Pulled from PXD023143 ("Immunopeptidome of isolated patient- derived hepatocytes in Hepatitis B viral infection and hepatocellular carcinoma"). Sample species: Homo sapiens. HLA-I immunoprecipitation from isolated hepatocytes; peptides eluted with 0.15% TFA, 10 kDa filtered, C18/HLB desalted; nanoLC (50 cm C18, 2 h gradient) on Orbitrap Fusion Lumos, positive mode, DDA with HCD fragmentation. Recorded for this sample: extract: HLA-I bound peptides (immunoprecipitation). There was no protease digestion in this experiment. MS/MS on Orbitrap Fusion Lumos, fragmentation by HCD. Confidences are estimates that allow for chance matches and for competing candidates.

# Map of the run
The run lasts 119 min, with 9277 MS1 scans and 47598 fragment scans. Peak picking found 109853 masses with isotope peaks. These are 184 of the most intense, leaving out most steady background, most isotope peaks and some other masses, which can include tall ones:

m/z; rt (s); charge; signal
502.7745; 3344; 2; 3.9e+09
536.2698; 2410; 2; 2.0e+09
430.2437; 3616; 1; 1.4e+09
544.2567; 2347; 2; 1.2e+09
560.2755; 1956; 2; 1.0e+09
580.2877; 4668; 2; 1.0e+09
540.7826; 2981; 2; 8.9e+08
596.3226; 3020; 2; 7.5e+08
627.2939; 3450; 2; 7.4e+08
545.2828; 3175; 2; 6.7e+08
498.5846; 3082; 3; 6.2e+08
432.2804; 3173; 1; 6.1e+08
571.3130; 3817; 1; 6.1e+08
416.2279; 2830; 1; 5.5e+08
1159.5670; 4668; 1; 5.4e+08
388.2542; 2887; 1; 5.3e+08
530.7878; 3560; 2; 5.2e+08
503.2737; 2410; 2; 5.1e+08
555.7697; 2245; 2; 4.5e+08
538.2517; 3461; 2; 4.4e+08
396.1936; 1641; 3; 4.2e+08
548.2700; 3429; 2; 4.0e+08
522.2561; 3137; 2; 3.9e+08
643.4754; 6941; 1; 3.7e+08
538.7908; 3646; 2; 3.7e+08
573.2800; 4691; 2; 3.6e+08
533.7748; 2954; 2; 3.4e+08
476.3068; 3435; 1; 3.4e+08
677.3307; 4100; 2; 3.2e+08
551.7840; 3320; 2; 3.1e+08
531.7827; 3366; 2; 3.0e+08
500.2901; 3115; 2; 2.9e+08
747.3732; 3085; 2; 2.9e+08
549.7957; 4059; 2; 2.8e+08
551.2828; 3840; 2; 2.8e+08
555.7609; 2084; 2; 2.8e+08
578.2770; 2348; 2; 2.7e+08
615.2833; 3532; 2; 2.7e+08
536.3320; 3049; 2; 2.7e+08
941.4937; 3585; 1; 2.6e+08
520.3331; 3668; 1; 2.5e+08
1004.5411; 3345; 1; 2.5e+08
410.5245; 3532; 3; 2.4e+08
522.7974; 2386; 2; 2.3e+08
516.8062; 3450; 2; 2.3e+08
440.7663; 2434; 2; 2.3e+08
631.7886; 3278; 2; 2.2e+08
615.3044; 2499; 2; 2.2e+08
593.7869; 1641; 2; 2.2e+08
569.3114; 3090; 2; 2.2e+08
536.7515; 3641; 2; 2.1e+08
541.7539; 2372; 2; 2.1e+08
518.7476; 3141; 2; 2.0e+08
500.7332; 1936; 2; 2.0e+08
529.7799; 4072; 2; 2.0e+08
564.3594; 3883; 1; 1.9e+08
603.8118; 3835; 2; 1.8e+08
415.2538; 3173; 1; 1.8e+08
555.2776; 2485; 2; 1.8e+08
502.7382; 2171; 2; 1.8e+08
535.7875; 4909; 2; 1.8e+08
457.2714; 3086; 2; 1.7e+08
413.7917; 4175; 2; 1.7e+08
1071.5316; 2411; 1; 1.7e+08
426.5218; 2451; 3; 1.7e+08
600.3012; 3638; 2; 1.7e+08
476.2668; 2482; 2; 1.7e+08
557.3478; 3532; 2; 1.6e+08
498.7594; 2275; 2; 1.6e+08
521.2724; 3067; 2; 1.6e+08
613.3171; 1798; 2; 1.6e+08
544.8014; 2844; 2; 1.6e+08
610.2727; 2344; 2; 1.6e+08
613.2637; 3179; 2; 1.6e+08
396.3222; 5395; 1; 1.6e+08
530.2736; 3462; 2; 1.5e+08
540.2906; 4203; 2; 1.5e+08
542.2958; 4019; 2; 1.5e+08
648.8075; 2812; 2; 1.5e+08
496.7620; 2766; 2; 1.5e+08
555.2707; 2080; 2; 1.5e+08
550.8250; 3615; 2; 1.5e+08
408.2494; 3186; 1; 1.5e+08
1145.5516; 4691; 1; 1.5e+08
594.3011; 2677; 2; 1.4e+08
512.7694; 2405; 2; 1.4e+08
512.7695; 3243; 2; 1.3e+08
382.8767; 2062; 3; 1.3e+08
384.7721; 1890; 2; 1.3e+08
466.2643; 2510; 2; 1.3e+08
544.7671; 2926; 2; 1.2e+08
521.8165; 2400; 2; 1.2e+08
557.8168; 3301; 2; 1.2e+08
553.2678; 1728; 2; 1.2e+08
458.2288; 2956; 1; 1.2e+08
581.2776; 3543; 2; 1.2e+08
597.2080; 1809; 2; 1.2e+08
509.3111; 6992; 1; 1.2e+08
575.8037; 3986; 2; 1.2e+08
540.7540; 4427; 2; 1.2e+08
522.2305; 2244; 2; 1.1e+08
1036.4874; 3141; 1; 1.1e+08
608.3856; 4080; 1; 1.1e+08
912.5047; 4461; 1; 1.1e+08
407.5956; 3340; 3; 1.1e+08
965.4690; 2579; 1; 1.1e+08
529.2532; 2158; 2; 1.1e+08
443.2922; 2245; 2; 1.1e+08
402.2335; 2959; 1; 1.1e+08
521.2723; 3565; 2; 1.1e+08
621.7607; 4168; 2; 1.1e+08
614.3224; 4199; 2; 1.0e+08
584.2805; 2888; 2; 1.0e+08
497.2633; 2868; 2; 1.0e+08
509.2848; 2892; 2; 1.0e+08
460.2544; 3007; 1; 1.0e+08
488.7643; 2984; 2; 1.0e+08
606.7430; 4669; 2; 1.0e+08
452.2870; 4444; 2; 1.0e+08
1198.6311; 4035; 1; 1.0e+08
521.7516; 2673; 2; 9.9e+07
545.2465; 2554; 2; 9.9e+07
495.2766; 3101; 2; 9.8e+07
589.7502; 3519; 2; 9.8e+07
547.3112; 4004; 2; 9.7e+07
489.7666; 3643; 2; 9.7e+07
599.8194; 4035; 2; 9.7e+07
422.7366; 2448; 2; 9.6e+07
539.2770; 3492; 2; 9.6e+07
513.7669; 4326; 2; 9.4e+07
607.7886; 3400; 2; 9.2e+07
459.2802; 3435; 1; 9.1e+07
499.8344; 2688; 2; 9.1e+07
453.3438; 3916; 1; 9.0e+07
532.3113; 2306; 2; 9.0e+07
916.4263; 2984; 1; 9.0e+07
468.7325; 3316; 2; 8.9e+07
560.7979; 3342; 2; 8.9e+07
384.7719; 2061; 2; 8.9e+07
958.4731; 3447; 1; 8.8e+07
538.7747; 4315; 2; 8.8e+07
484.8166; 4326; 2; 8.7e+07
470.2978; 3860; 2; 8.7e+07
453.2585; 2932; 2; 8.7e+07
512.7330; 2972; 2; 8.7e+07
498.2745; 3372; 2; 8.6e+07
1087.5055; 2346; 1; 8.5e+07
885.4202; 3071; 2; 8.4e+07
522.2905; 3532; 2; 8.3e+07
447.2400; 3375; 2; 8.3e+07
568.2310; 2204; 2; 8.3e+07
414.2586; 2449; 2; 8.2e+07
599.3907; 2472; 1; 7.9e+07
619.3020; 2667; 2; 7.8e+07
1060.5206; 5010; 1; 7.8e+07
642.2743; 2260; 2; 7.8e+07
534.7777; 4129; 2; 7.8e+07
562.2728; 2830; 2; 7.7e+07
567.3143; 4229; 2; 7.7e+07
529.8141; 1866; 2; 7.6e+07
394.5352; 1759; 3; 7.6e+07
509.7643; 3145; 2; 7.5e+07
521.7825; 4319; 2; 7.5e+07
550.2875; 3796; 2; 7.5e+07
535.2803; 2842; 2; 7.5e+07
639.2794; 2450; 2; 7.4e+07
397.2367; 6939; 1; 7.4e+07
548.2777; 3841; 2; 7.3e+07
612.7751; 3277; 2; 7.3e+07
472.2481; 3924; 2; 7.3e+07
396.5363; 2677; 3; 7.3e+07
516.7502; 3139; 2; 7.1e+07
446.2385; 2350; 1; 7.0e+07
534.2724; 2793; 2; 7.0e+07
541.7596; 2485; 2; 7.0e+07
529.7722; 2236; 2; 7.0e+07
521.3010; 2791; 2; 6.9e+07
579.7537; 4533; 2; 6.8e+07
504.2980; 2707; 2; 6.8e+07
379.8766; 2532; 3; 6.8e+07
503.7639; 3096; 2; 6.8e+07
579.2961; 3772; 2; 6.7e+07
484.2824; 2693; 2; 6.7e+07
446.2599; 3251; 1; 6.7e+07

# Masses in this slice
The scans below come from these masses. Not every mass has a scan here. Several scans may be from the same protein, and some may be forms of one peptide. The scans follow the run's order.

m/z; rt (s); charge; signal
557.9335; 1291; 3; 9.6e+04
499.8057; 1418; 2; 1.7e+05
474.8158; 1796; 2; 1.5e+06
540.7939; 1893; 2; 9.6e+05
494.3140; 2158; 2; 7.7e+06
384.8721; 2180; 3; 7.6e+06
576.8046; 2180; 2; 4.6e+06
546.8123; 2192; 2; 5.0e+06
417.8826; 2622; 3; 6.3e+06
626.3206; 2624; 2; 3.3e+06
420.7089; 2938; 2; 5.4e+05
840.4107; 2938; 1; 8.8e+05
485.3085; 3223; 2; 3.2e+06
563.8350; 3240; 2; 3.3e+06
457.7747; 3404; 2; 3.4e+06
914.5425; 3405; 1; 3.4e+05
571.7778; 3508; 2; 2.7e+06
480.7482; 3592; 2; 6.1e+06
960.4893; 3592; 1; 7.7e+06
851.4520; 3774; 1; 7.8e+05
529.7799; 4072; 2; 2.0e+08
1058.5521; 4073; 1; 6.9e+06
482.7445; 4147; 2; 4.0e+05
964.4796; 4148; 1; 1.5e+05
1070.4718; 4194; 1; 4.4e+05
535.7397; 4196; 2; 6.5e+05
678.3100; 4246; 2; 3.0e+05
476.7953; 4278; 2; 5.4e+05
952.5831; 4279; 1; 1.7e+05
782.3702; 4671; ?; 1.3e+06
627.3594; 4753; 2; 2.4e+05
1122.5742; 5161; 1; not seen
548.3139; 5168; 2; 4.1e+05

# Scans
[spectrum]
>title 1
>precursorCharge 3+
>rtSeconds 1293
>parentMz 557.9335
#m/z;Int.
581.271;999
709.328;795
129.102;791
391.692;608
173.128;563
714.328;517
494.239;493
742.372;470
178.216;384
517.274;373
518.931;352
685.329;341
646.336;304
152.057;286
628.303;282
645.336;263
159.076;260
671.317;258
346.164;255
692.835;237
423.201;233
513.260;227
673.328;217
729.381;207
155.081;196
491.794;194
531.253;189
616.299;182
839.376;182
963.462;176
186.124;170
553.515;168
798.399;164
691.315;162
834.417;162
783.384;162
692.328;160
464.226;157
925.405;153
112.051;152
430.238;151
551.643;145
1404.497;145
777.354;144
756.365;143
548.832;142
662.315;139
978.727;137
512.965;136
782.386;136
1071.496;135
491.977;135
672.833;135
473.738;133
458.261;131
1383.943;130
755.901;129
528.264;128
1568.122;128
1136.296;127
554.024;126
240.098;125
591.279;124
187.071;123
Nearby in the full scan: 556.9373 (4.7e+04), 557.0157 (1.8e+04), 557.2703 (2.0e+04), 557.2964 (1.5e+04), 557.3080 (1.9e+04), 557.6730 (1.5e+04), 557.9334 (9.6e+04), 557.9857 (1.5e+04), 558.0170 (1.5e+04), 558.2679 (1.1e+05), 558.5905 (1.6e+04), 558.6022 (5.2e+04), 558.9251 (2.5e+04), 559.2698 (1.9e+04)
Ions assigned:
173.128,a2
346.164,y6-H2O^2
423.201,y3
430.238,y4-CH4SO
458.261,b4
494.239,y4
517.274,y5-CH4SO
528.264,b5-NH3
581.271,y5
616.299,b12-H2O^2
645.336,y6-CH4SO
646.336,b6
691.315,y6-H2O
709.328,y6
729.381,b7-H2O
834.417,b8
925.405,y8
963.462,b9
Top candidate: SLKESTTSEQSARM(ox)T 99%
Source protein: ATP synthase F(1) complex subunit gamma, mitochondrial (ATP5F1C, P36542)

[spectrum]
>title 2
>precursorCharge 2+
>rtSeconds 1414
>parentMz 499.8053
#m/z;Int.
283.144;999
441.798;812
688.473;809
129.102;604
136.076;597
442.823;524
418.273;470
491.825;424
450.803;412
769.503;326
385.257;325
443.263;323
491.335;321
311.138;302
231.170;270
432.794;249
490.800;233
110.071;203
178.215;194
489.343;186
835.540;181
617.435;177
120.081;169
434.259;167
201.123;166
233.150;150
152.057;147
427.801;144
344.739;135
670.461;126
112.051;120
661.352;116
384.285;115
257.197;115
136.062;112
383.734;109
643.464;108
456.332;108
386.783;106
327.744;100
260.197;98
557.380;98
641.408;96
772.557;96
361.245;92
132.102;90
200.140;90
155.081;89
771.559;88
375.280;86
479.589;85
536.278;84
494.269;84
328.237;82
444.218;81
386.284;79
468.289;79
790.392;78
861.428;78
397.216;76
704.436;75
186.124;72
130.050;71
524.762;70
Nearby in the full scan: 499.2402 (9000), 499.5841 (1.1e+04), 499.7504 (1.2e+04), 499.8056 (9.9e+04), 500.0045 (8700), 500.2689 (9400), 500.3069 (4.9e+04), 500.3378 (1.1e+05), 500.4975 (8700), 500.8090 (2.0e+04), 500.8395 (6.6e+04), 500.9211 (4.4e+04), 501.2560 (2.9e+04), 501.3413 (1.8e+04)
Ions assigned:
120.081,Imm-F
132.102,y1
136.076,Imm-Y
233.150,y2
283.144,a2
311.138,b2
328.237,internal AKK
344.739,y6^2
361.245,y3
383.734,b6^2
418.273,y7^2
434.259,b7^2
456.332,internal AKKK
489.343,y4
490.800,parent-H2O^2
617.435,y5
670.461,y6-H2O
688.473,y6
835.540,y7
Top candidate: YFAKKKTL 99%
Source protein: Nuclear pore complex protein Nup133 (NUP133, Q8WUM0)

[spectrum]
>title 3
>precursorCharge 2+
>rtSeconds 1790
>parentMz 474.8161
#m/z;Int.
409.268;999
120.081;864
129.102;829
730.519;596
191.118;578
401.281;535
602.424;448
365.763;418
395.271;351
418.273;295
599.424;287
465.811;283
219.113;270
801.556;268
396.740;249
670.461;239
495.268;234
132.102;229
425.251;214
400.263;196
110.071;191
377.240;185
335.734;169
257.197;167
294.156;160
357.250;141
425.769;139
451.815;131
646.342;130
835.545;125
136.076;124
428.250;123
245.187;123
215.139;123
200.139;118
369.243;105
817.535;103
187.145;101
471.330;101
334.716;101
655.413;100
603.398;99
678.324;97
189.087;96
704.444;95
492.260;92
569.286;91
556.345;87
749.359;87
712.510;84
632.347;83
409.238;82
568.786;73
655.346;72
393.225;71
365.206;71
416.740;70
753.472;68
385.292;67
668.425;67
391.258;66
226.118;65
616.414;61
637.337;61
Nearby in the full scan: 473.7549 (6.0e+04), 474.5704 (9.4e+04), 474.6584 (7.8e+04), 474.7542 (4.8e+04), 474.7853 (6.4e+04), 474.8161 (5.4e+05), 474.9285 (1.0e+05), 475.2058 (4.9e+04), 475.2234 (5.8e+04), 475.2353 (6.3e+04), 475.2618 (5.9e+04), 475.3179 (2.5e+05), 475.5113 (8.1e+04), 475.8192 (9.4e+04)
Ions assigned:
120.081,Imm-F
132.102,y1
187.145,internal TL-CO
191.118,a2
200.139,internal AK
215.139,internal TL
219.113,b2
245.187,y2
257.197,internal KK
357.250,y6-NH3^2
365.763,y6^2
385.292,internal KKK
400.263,b7-H2O^2
401.281,y7^2
409.268,b7^2
465.811,parent-H2O^2
471.330,internal KKTL
602.424,y5
603.398,b5
704.444,b6
712.510,y6-H2O
730.519,y6
801.556,y7
817.535,b7
Top candidate: FAKKKTLL 99%
Source protein: Nuclear pore complex protein Nup133 (NUP133, Q8WUM0)
Further peaks fit a co-eluting peptide: VGHVKPQAL/2 at m/z 474.79, with b3 294.156, b4 393.225, y4 428.250, y5 556.345, y6 655.413

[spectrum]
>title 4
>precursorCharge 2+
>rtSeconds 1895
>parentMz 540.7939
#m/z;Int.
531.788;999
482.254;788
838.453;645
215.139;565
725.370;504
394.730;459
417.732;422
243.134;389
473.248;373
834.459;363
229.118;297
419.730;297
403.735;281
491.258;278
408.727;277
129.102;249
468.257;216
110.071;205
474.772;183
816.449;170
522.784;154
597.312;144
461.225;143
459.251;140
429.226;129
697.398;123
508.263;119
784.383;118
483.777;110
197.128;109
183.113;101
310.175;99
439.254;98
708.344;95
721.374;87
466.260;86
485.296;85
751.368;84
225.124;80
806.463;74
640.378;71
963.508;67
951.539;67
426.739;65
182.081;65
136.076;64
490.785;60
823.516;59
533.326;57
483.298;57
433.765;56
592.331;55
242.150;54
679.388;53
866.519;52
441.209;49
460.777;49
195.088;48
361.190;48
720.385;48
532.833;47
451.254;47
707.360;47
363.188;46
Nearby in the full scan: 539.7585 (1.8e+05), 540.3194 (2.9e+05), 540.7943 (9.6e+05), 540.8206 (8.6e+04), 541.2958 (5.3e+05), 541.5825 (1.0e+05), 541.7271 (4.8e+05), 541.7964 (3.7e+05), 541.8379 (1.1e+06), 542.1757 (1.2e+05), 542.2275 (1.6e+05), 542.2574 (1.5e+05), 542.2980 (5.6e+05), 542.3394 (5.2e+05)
Ions assigned:
110.071,Imm-H
195.088,internal GH
215.139,a2
225.124,b2-H2O
229.118,y2-H2O
242.150,internal IQ
243.134,b2
363.188,y6^2
408.727,b7-H2O^2
417.732,b7^2
419.730,y7^2
441.209,y4
473.248,b8-H2O^2
482.254,b8^2
531.788,parent-H2O^2
597.312,y5
640.378,b5
679.388,b6-H2O
697.398,b6
707.360,y6-H2O
708.344,y6-NH3
725.370,y6
806.463,a7
816.449,b7-H2O
834.459,b7
838.453,y7
951.539,y8
963.508,b8
Top candidate: ELIQRGHEV 99%
Source protein: UDP-glucuronosyltransferase 2B7 (UGT2B7, P16662)

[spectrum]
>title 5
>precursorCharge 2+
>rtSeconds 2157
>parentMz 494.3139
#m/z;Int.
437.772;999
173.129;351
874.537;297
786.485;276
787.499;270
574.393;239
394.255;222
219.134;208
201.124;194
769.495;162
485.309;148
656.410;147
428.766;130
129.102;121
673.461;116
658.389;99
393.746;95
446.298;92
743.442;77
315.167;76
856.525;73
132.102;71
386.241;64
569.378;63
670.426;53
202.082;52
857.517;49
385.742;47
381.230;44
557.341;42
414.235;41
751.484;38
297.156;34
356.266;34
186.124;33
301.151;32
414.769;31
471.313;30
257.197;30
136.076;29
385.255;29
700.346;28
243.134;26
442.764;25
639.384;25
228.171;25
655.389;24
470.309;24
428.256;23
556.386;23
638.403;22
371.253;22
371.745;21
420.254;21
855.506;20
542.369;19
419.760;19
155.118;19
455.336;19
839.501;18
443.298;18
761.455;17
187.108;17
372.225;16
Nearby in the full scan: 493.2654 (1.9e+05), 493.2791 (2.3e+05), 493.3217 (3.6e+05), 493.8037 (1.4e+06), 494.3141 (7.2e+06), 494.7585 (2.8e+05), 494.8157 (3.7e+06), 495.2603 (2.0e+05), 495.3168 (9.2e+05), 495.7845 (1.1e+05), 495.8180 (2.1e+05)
Ions assigned:
132.102,y1
173.129,a2
187.108,internal VS
201.124,b2
202.082,internal SN
219.134,y2
228.171,internal VK
257.197,internal KK
297.156,b3-H2O
301.151,internal SNV
315.167,b3
356.266,internal VKK
385.742,y7-NH3^2
386.241,a4
394.255,y7^2
414.235,b4
419.760,b8-H2O^2
420.254,b8-NH3^2
428.766,b8^2
437.772,y8^2
443.298,internal KKVS
446.298,y4
455.336,internal VKKV
470.309,internal NVKK
485.309,parent-H2O^2
556.386,y5-H2O
574.393,y5
670.426,b6
673.461,y6
751.484,b7-H2O
769.495,b7
787.499,y7
839.501,b8-NH3
856.525,b8
857.517,y8-NH3
874.537,y8
Top candidate: ISNVKKVSL 99%
Source protein: Cytosolic 10-formyltetrahydrofolate dehydrogenase (ALDH1L1, O75891)

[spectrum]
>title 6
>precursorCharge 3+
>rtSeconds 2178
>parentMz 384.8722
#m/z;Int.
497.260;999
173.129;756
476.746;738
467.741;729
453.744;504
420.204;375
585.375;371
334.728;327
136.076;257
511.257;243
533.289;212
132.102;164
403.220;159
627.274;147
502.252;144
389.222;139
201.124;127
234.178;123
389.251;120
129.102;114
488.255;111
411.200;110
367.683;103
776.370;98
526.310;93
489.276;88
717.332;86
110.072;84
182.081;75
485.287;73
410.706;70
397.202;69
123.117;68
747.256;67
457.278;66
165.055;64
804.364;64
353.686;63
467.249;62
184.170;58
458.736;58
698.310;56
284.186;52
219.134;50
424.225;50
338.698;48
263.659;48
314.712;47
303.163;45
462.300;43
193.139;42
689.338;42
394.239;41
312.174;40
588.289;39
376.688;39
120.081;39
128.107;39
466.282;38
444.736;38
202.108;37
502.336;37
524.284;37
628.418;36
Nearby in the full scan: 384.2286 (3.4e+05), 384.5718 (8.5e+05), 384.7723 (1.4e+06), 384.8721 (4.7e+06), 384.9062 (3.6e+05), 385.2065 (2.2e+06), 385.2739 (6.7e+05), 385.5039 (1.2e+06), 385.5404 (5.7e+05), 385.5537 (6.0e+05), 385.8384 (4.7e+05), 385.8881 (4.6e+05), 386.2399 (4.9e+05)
Ions assigned:
132.102,y1
136.076,Imm-Y
173.129,a2
201.124,b2
219.134,y2
338.698,b5^2
403.220,b6^2
458.736,b7-H2O^2
467.741,b7^2
476.746,y7^2
502.252,b8-H2O^2
511.257,b8^2
524.284,y8-H2O^2
533.289,y8^2
Top candidate: SLYRREESL 99%
Source protein: Nuclear pore complex protein Nup133 (NUP133, Q8WUM0)

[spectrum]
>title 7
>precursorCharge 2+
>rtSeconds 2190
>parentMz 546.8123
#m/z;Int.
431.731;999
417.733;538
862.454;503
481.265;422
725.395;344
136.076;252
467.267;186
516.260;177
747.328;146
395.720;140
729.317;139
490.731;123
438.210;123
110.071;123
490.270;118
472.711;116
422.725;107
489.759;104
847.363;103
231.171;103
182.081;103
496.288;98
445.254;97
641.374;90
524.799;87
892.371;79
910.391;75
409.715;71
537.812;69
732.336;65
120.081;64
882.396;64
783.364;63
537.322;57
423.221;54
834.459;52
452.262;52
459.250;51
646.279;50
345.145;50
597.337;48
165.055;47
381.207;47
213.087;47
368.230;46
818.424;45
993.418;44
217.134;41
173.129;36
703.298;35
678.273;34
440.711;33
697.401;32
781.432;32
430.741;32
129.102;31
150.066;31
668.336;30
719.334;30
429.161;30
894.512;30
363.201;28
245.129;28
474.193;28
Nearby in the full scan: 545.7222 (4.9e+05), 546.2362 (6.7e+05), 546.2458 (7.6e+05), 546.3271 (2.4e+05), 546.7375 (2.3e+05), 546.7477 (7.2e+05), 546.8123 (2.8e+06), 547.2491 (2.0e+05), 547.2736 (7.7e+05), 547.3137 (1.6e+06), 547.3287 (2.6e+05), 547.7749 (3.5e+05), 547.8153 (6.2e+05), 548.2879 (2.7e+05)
Ions assigned:
110.071,Imm-H
231.171,y2
363.201,b6^2
368.230,y3
422.725,b7-H2O^2
423.221,b7-NH3^2
431.731,b7^2
481.265,b8^2
496.288,y4
537.812,parent-H2O^2
597.337,b5
697.401,a6
725.395,b6
781.432,y6
834.459,a7
862.454,b7
894.512,y7
Top candidate: TPIREQHVL 99%
Source protein: Probable ribonuclease ZC3H12D (ZC3H12D, A2A288)

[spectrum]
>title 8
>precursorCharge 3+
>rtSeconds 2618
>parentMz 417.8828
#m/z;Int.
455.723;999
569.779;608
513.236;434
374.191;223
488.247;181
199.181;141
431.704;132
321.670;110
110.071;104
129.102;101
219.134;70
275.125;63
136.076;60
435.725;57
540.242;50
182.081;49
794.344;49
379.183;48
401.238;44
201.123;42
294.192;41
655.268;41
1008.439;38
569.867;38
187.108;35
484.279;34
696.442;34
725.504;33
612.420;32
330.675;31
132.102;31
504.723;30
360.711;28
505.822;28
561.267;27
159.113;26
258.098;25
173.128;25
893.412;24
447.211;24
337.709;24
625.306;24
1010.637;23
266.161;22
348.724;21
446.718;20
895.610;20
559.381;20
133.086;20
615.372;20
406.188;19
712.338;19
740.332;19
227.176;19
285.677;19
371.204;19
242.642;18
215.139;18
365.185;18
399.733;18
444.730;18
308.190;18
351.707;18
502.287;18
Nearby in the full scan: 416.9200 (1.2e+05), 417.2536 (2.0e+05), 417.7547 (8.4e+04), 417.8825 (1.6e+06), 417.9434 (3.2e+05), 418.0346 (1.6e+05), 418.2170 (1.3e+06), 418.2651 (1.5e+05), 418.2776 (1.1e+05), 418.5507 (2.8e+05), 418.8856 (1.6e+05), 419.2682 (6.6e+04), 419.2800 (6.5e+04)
Ions assigned:
136.076,Imm-Y
182.081,y1
199.181,a2
227.176,b2
371.204,internal DVR
406.188,y6^2
446.718,y7-H2O^2
447.211,y7-NH3^2
455.723,y7^2
504.723,y8-NH3^2
513.236,y8^2
540.242,y4
561.267,y9-NH3^2
569.779,y9^2
655.268,y5
794.344,y6-NH3
893.412,y7-NH3
1008.439,y8-NH3
Top candidate: LLDVRDRDSY 99%
Source protein: Centrosomal protein of 41 kDa (CEP41, Q9BYV8)

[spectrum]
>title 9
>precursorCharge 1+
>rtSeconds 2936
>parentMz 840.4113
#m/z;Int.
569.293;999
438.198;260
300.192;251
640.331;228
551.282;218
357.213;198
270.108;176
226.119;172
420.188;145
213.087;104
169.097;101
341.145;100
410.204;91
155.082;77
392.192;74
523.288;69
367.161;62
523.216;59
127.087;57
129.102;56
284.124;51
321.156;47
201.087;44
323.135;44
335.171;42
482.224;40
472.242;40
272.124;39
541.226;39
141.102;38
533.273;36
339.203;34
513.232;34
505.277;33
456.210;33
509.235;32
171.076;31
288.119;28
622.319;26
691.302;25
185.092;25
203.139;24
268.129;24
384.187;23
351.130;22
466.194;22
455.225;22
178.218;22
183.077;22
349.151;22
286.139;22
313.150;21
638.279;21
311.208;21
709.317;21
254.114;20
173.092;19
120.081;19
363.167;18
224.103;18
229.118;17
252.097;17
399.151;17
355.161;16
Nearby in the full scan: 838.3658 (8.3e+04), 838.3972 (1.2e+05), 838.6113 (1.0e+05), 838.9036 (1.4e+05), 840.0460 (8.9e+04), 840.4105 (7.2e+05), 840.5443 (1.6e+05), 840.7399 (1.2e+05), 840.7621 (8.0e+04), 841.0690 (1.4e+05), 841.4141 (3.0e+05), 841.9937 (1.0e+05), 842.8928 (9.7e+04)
Ions assigned:
127.087,internal GP-CO
141.102,internal AP-CO
155.082,internal GP
169.097,internal AP
173.092,a2
185.092,internal PD-CO
201.087,b2
203.139,y2
213.087,internal PD
226.119,internal GPA
270.108,internal PDG
272.124,b3
284.124,internal APD
300.192,y3
339.203,y4-H2O
341.145,internal APDG
355.161,internal AAPD
357.213,y4
367.161,internal PDGP
438.198,internal PDGPA
466.194,b5-H2O
472.242,y5
513.232,a6
523.216,b6-H2O
541.226,b6
551.282,y6-H2O
569.293,y6
622.319,y7-H2O
638.279,b7
640.331,y7
691.302,b8-H2O
709.317,b8
Top candidate: EAAPDGPAL 99%
Source protein: ATP-dependent RNA helicase DDX51 (DDX51, Q8N8A6)

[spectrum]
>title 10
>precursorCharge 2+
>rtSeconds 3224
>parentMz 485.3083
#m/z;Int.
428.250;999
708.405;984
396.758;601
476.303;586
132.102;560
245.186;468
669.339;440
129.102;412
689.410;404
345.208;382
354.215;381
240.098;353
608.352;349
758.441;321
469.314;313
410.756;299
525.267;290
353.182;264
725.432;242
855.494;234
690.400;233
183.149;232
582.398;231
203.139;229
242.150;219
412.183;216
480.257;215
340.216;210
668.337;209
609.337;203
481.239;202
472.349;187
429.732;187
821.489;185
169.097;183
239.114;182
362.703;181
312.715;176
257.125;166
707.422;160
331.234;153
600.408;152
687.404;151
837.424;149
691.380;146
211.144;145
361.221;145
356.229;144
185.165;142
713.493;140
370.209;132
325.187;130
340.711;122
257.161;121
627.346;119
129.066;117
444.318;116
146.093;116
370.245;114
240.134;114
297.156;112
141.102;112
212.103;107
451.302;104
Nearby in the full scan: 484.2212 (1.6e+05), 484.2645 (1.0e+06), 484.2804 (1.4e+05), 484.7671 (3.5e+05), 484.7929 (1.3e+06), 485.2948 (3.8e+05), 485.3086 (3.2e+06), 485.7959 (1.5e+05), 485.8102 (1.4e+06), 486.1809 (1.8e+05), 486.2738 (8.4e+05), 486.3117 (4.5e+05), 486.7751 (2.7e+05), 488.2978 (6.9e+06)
Ions assigned:
132.102,y1
239.114,b2-H2O
240.098,b2-NH3
242.150,internal QI
245.186,y2
257.125,b2
257.161,internal QK
353.182,b3-NH3
354.215,b6-H2O^2
356.229,internal QKV
370.209,b3
370.245,internal IQK
410.756,b7-H2O^2
469.314,internal IQKV
472.349,y4
476.303,parent-H2O^2
480.257,b4-H2O
481.239,b4-NH3
600.408,y5
608.352,b5-H2O
609.337,b5-NH3
707.422,b6-H2O
708.405,b6-NH3
713.493,y6
725.432,b6
821.489,b7-NH3
Top candidate: QQIQKVIL 99%
Source protein: Eukaryotic initiation factor 4A-II (EIF4A2, Q14240)
Further peaks fit a co-eluting peptide: LPAQDIKAL/2 at m/z 484.79, with y2 203.139, b2 211.144, y3 331.234, y4 444.318, b5 525.267, y6 687.404, y7 758.441, y8 855.494

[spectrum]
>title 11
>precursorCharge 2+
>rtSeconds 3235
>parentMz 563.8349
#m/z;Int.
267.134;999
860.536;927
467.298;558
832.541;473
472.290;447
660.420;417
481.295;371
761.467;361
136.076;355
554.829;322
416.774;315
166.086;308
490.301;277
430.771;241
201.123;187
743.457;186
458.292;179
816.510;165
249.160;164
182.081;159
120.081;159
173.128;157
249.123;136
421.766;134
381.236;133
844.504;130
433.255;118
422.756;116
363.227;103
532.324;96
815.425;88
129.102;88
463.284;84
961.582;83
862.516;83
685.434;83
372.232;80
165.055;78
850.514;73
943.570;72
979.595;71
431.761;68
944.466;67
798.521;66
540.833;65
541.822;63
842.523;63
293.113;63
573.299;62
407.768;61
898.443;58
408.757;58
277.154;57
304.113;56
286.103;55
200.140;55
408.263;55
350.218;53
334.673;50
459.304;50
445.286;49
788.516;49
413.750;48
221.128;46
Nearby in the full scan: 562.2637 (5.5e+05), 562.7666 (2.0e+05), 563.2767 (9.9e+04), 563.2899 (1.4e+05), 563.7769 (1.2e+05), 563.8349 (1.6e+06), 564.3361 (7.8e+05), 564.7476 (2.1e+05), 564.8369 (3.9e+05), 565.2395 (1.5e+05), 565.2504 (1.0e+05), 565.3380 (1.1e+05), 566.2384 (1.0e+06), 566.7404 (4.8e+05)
Ions assigned:
120.081,Imm-F
136.076,Imm-Y
166.086,y1
173.128,internal TV-CO
201.123,internal TV
249.123,y2-H2O
249.160,a2
267.134,y2
277.154,b2
372.232,b6-H2O^2
381.236,b6^2
421.766,b7-H2O^2
430.771,b7^2
433.255,b3
472.290,b8-H2O^2
481.295,b8^2
532.324,b4
554.829,parent-H2O^2
660.420,b5
743.457,b6-H2O
761.467,b6
832.541,a7
842.523,b7-H2O
850.514,y7
860.536,b7
943.570,b8-H2O
961.582,b8
Top candidate: YLRVKTVTF 99%
Source protein: Cytosolic 10-formyltetrahydrofolate dehydrogenase (ALDH1L1, O75891)

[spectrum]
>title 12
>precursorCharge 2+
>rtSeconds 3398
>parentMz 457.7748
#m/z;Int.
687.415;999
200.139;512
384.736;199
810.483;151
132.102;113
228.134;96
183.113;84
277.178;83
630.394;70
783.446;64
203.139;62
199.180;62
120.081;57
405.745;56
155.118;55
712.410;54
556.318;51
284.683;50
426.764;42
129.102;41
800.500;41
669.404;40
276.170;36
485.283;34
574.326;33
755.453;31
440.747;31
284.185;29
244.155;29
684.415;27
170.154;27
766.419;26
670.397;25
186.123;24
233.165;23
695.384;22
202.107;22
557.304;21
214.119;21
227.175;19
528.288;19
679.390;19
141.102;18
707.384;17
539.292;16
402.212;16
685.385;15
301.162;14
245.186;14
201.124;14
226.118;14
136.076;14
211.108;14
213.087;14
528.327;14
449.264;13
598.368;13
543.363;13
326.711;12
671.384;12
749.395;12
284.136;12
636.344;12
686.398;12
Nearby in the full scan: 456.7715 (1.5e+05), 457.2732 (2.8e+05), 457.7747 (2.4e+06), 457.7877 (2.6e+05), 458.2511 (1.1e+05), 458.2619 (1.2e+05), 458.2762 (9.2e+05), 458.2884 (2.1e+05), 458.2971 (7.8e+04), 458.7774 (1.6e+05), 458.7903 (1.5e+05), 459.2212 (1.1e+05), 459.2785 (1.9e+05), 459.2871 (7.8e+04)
Ions assigned:
132.102,y1
200.139,a2
203.139,y2
211.108,b2-NH3
228.134,b2
301.162,internal GSR
449.264,parent-NH3^2
528.288,b5
543.363,y5
630.394,y6
669.404,y7-H2O
684.415,a7
687.415,y7
695.384,b7-NH3
712.410,b7
755.453,a8
766.419,b8-NH3
783.446,b8
800.500,y8
Top candidate: NLGSRIAAL 99%
Source protein: Dipeptidyl peptidase 8 (DPP8, Q6V1X1)

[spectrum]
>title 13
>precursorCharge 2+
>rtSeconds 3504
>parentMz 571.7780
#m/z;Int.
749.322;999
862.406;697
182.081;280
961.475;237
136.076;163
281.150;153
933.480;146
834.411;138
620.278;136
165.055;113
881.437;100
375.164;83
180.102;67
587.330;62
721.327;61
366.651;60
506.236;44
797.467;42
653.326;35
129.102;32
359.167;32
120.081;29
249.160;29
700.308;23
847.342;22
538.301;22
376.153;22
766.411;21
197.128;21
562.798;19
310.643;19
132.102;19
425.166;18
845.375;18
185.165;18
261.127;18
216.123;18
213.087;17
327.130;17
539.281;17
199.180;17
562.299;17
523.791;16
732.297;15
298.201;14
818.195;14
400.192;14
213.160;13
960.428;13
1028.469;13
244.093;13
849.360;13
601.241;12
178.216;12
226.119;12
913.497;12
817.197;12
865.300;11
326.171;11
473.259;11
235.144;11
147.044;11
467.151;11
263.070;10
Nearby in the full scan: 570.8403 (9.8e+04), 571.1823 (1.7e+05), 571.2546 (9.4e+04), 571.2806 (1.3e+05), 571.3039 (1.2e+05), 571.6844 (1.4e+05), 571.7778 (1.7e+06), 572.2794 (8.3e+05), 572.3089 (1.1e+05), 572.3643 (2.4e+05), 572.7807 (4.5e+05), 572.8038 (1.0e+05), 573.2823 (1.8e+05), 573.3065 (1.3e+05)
Ions assigned:
120.081,Imm-F
136.076,Imm-Y
182.081,y1
185.165,internal IV-CO
213.160,internal IV
244.093,internal NE
281.150,y2
310.643,b5^2
359.167,b3
366.651,b6-NH3^2
375.164,b6^2
506.236,b4
620.278,b5
721.327,a6
732.297,b6-NH3
749.322,b6
834.411,a7
845.375,b7-NH3
862.406,b7
933.480,a8
961.475,b8
Top candidate: RSDFNEIVY 99%
Source protein: Transmembrane protein 117 (TMEM117, Q9H0C3)

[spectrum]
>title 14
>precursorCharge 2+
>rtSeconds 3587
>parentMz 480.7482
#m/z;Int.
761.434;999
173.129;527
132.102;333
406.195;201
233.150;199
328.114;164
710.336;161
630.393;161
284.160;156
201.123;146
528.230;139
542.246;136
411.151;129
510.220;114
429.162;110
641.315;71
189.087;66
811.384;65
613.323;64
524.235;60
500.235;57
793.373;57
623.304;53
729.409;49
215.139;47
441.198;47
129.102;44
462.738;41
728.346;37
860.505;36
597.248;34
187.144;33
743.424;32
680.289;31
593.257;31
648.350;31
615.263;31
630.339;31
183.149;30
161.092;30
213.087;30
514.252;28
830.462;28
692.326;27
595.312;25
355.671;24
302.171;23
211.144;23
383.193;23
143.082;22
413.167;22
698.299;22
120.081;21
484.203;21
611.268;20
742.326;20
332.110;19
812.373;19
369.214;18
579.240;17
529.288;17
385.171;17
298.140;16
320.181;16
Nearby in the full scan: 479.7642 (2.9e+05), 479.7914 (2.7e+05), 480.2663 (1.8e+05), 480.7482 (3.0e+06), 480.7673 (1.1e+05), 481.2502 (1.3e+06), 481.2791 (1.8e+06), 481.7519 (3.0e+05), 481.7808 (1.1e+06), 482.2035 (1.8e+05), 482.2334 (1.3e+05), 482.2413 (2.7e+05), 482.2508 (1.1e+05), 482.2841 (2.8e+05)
Ions assigned:
132.102,y1
183.149,a2
211.144,b2
215.139,y2-H2O
233.150,y2
302.171,y3-H2O
320.181,y3
328.114,internal PDD
332.110,internal DDT
429.162,internal PDDT
441.198,b4
514.252,a5
524.235,b5-H2O
528.230,internal PDDTV
542.246,b5
613.323,a6
615.263,internal PDDTVS
623.304,b6-H2O
641.315,b6
710.336,b7-H2O
728.346,b7
811.384,b8-H2O
Top candidate: LPDDTVSTL 99%
Source protein: Cytosolic 10-formyltetrahydrofolate dehydrogenase (ALDH1L1, O75891)

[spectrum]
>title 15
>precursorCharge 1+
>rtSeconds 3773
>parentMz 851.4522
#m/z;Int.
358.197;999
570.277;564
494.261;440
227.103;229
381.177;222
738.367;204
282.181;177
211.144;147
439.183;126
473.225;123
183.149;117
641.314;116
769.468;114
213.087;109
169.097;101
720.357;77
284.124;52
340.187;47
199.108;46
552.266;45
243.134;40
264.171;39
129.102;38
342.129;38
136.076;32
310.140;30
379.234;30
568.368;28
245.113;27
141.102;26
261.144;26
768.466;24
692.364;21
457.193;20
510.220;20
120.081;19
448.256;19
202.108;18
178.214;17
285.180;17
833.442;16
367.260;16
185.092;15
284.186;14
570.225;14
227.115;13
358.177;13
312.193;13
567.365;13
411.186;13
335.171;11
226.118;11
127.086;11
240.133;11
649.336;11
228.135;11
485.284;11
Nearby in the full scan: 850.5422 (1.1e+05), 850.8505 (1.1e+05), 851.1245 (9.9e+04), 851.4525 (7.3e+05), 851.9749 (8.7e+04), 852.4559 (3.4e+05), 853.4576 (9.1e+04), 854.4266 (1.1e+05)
Ions assigned:
141.102,internal PA-CO
169.097,internal PA
183.149,a2
185.092,internal PD-CO
199.108,internal PE-CO
211.144,b2
213.087,internal PD
227.103,internal PE
243.134,y2-H2O
261.144,y2
282.181,b3
284.124,internal APD
310.140,internal PDP
340.187,y3-H2O
342.129,internal DPE
358.197,y3
379.234,b4
381.177,internal PAPD
439.183,internal PDPE
473.225,y4
494.261,b5
552.266,y5-H2O
570.277,y5
641.314,y6
692.364,a7
720.357,b7
738.367,y7
833.442,parent-H2O
Top candidate: LPAPDPEL 99%
Source protein: Radical S-adenosyl methionine domain-containing protein 1, mitochondrial (RSAD1, Q9HA92)

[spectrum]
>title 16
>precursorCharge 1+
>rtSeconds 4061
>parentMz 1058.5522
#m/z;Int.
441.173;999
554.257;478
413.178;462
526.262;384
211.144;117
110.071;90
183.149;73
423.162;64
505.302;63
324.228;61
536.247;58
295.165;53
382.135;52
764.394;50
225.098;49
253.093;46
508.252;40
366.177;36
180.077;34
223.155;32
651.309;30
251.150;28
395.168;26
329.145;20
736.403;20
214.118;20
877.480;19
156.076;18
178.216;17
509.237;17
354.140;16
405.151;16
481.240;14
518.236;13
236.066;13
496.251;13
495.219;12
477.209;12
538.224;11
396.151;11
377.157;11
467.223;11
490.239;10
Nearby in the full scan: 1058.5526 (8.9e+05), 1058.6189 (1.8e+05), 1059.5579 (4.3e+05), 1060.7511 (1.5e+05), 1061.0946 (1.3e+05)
Ions assigned:
110.071,Imm-H
183.149,internal IP-CO
211.144,internal IP
223.155,internal HI-CO
225.098,internal DH-CO
251.150,internal HI
253.093,internal DH
295.165,y2
324.228,internal IPI
354.140,internal TDH
366.177,internal DHI
413.178,a4
423.162,b4-H2O
441.173,b4
467.223,internal TDHI
505.302,y4
526.262,a5
536.247,b5-H2O
554.257,b5
651.309,b6
736.403,a7
764.394,b7
877.480,b8
Top candidate: STDHIPILY 99%
Source protein: Glutamine--fructose-6-phosphate aminotransferase [isomerizing] 1 (GFPT1, Q06210)

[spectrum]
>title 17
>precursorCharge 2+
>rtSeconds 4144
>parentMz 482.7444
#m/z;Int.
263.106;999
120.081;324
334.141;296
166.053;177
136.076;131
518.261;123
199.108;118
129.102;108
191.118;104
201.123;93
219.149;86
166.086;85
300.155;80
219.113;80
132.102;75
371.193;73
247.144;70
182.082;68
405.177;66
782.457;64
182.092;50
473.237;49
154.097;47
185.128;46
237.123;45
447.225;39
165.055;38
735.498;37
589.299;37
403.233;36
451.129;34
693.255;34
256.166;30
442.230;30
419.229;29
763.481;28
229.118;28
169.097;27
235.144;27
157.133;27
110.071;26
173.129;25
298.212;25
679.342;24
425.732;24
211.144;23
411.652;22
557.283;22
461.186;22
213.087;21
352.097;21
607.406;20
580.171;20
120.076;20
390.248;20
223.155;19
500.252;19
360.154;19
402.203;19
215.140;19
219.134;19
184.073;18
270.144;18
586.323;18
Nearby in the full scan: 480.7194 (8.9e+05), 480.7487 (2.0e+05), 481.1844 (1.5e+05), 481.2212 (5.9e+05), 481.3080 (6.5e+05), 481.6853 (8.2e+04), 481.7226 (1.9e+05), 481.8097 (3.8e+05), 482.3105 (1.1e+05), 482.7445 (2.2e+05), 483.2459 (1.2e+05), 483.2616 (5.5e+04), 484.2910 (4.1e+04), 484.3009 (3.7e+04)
Ions assigned:
120.081,Imm-F
157.133,internal IA-CO
166.053,y1
169.097,internal AP
185.128,internal IA
191.118,a2
199.108,y2-CH4SO
201.123,internal DI-CO
219.113,b2
229.118,internal DI
256.166,internal ALA
263.106,y2
270.144,y3-CH4SO
298.212,internal IAL
300.155,internal ADI
334.141,b3
371.193,internal ADIA
419.229,a4
447.225,b4
500.252,b5-H2O
518.261,b5
Top candidate: FADIALAPM(ox) 98%
Source protein: Solute carrier family 25 member 3 (SLC25A3, Q00325)

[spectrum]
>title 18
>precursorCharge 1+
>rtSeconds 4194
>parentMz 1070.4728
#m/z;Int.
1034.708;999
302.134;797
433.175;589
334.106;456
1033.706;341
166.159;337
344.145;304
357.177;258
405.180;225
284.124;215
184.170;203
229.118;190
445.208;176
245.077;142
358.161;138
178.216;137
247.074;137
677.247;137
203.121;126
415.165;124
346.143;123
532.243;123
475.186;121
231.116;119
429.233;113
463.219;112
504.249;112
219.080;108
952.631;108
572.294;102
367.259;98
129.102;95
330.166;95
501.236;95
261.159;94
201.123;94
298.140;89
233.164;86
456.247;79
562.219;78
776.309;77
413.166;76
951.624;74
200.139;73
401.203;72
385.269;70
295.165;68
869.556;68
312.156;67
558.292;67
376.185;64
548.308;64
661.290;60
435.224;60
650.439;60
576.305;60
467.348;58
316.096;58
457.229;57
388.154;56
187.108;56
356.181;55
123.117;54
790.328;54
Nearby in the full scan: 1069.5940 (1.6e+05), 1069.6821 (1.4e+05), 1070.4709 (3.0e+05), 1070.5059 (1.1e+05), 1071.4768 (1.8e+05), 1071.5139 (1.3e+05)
Ions assigned:
187.108,b2
295.165,y2
302.134,b3
405.180,a4
415.165,b4-H2O
433.175,b4
504.249,a5
532.243,b5
661.290,b6
776.309,b7
Top candidate: VSDMVEDLY 99%
Source protein: TPR and ankyrin repeat-containing protein 1 (TRANK1, O15050)

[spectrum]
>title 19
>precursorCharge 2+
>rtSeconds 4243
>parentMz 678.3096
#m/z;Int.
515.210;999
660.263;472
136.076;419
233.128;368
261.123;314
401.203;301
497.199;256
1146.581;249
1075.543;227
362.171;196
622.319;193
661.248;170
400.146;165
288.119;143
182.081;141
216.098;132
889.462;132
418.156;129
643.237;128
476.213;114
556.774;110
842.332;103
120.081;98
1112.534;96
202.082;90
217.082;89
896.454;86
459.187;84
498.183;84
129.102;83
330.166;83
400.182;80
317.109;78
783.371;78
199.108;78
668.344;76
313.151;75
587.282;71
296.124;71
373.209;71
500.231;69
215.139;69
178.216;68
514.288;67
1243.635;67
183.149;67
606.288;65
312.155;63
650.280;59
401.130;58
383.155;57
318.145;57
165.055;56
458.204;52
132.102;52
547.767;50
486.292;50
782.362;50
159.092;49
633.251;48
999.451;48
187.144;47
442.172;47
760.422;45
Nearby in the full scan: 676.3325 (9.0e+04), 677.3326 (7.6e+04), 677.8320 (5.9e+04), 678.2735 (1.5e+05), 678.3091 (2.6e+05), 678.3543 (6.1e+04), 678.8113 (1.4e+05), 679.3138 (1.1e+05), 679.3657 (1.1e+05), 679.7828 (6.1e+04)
Ions assigned:
136.076,Imm-Y
159.092,Imm-W
182.081,y1
187.144,a2
215.139,b2
296.124,y2
312.155,b3-H2O
330.166,b3
373.209,a4
383.155,y3
401.203,b4
486.292,a5
514.288,b5
842.332,y7
Top candidate: ITDAIWGSESNY 99%
Source protein: Nuclear pore complex protein Nup133 (NUP133, Q8WUM0)
Further peaks fit a co-eluting peptide: LPAWEERETIL/2 at m/z 678.86, with y1 132.102, y6 760.422, y7 889.462, y8 1075.543, b9 1112.534, y9 1146.581, y10 1243.635

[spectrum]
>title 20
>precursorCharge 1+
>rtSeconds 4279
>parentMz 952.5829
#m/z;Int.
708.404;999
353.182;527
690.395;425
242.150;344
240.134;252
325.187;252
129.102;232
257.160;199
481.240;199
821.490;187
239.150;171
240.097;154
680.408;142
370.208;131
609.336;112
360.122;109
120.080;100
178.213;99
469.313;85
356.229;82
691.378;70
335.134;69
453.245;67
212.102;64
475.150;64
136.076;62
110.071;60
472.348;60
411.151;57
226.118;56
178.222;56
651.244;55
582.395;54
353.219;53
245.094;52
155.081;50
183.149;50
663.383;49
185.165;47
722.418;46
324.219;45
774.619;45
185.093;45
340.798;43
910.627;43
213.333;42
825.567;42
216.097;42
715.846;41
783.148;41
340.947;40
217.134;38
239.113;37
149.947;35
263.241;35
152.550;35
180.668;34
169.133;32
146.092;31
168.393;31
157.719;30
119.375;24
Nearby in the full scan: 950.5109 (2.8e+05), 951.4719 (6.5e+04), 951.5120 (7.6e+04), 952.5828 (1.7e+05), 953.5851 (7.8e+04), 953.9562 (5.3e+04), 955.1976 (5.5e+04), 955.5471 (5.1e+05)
Compared with scan 10, the neutral mass is about 17.03 Da lighter. Recurring here: that scan's y4. Moved by the same mass: scan 10's b2 to 240.097, b3 to 353.182, b6 to 708.404.
Ions assigned:
212.102,a2
240.097,b2
242.150,internal QI
257.160,internal QK
325.187,a3
353.182,b3
356.229,internal QKV
370.208,internal QIQ
453.245,a4
469.313,internal IQKV
472.348,y4
481.240,b4
609.336,b5
680.408,a6
690.395,b6-H2O
691.378,b6-NH3
708.404,b6
821.490,b7
Top candidate: (pyro)-QQIQKVIL 99%
Source protein: Eukaryotic initiation factor 4A-II (EIF4A2, Q14240)

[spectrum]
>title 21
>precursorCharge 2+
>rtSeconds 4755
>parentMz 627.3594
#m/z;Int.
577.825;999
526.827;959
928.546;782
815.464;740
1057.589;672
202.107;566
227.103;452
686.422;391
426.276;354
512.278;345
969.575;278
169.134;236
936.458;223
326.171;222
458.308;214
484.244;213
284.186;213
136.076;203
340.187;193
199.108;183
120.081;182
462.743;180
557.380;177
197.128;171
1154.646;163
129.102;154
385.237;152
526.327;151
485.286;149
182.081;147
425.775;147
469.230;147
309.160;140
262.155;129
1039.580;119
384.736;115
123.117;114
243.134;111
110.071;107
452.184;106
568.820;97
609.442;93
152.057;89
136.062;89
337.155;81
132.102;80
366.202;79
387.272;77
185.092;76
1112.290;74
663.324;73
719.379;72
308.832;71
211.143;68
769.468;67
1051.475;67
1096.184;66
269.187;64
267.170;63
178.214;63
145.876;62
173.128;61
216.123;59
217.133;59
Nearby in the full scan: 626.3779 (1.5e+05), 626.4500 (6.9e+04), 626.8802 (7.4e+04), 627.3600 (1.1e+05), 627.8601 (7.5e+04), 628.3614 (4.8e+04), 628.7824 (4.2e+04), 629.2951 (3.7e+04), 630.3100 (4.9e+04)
Ions assigned:
132.102,y1
169.134,a2
197.128,b2
199.108,internal PE-CO
227.103,internal PE
243.134,internal EL
326.171,b3
340.187,internal PEL
387.272,y3
458.308,y4
469.230,internal PELE
512.278,b9^2
557.380,y5
568.820,y10-H2O^2
577.825,y10^2
686.422,y6
815.464,y7
928.546,y8
1039.580,y9-H2O
1057.589,y9
1154.646,y10
Top candidate: VPELEEVARVL 99%
Source protein: RelA-associated inhibitor (PPP1R13L, Q8WUF5)

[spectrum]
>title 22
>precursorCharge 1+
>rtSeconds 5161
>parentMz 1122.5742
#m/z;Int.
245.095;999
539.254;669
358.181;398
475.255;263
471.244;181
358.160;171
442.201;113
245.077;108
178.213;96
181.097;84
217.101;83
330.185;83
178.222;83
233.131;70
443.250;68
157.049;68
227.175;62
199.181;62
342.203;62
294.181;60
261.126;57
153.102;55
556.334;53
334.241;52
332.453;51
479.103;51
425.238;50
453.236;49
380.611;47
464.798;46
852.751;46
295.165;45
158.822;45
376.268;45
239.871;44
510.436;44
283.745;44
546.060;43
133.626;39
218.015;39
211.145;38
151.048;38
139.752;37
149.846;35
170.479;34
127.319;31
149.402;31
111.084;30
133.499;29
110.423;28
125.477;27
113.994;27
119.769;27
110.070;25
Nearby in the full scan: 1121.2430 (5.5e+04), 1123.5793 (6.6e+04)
Ions assigned:
199.181,a2
227.175,b2
295.165,y2
342.203,b3
358.160,internal LDE
358.181,internal LPM(ox)
442.201,y3
443.250,a4
453.236,b4-H2O
471.244,b4
475.255,y4-CH4SO
539.254,y4
Top candidate: LLDELPM(ox)IY 99%
Source protein: Alkaline ceramidase 3 (ACER3, Q9NUN7)

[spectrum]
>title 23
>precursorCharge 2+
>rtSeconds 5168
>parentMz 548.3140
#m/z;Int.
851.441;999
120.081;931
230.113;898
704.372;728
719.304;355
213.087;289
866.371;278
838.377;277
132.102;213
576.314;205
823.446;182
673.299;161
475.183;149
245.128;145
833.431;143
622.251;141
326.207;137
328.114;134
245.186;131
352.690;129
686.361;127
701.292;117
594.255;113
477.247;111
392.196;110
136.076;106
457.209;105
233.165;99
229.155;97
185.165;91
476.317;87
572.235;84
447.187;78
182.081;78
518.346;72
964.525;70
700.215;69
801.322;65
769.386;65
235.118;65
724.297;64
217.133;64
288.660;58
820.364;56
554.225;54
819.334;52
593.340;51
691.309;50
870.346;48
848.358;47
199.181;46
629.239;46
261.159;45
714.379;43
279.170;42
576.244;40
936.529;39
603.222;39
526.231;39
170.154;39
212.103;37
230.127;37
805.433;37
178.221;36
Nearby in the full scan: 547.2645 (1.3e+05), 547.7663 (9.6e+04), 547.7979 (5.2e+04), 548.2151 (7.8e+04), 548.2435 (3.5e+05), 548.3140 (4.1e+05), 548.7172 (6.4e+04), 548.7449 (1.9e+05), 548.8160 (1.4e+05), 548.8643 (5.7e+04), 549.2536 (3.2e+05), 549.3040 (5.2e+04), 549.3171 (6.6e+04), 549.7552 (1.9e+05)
Ions assigned:
120.081,Imm-F
132.102,y1
233.165,internal FL-CO
235.118,b2
245.186,y2
261.159,internal FL
288.660,b5^2
352.690,b6^2
477.247,b4
576.314,b5
686.361,b6-H2O
704.372,b6
714.379,internal PEIVQF
823.446,a7
833.431,b7-H2O
851.441,b7
936.529,a8
964.525,b8
Top candidate: HPEIVQFLL 99%
Source protein: NAD-capped RNA hydrolase NUDT12 (NUDT12, Q9BQG2)

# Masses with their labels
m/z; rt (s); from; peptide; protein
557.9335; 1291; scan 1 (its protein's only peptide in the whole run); SLKESTTSEQSARM(ox)T; ATP5F1C (rests on one peptide)
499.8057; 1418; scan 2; YFAKKKTL; NUP133
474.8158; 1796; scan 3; FAKKKTLL; NUP133
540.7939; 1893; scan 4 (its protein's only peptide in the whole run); ELIQRGHEV; UGT2B7 (rests on one peptide)
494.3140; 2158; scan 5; ISNVKKVSL; ALDH1L1
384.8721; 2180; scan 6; SLYRREESL; NUP133
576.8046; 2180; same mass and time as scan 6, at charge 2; SLYRREESL; NUP133
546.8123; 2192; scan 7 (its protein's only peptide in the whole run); TPIREQHVL; ZC3H12D (rests on one peptide)
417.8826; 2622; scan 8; LLDVRDRDSY; CEP41
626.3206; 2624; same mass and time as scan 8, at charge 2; LLDVRDRDSY; CEP41
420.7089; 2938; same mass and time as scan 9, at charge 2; EAAPDGPAL; DDX51
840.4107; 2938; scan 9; EAAPDGPAL; DDX51
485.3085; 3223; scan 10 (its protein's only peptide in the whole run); QQIQKVIL; EIF4A2 (rests on one peptide)
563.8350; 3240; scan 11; YLRVKTVTF; ALDH1L1
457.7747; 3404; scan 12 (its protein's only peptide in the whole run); NLGSRIAAL; DPP8 (rests on one peptide)
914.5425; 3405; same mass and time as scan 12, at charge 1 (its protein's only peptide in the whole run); NLGSRIAAL; DPP8 (rests on one peptide)
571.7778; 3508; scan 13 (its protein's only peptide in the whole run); RSDFNEIVY; TMEM117 (rests on one peptide)
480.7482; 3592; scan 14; LPDDTVSTL; ALDH1L1
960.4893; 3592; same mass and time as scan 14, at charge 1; LPDDTVSTL; ALDH1L1
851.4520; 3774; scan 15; LPAPDPEL; RSAD1
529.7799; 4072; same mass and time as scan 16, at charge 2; STDHIPILY; GFPT1
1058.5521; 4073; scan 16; STDHIPILY; GFPT1
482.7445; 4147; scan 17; FADIALAPM(ox); SLC25A3
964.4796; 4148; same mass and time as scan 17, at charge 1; FADIALAPM(ox); SLC25A3
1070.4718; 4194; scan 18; VSDMVEDLY; TRANK1
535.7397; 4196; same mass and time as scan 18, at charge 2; VSDMVEDLY; TRANK1
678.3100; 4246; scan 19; ITDAIWGSESNY; NUP133
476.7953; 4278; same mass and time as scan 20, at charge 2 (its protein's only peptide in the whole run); (pyro)-QQIQKVIL; EIF4A2 (rests on one peptide)
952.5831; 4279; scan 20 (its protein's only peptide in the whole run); (pyro)-QQIQKVIL; EIF4A2 (rests on one peptide)
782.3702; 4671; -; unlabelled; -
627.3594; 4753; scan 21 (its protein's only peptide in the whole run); VPELEEVARVL; PPP1R13L (rests on one peptide)
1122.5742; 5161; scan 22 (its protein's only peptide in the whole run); LLDELPM(ox)IY; ACER3 (rests on one peptide)
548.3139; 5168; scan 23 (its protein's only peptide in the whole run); HPEIVQFLL; NUDT12 (rests on one peptide)

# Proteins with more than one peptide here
- Scans 2, 3, 6 and 19: 4 peptides of Nuclear pore complex protein Nup133 (NUP133, Q8WUM0). These scans cover residues 320-331, 748-756 and 963-971 of its 1156 residues.
- Scans 5, 11 and 14: 3 peptides of Cytosolic 10-formyltetrahydrofolate dehydrogenase (ALDH1L1, O75891). These scans cover residues 155-163, 664-672 and 892-900 of its 902 residues.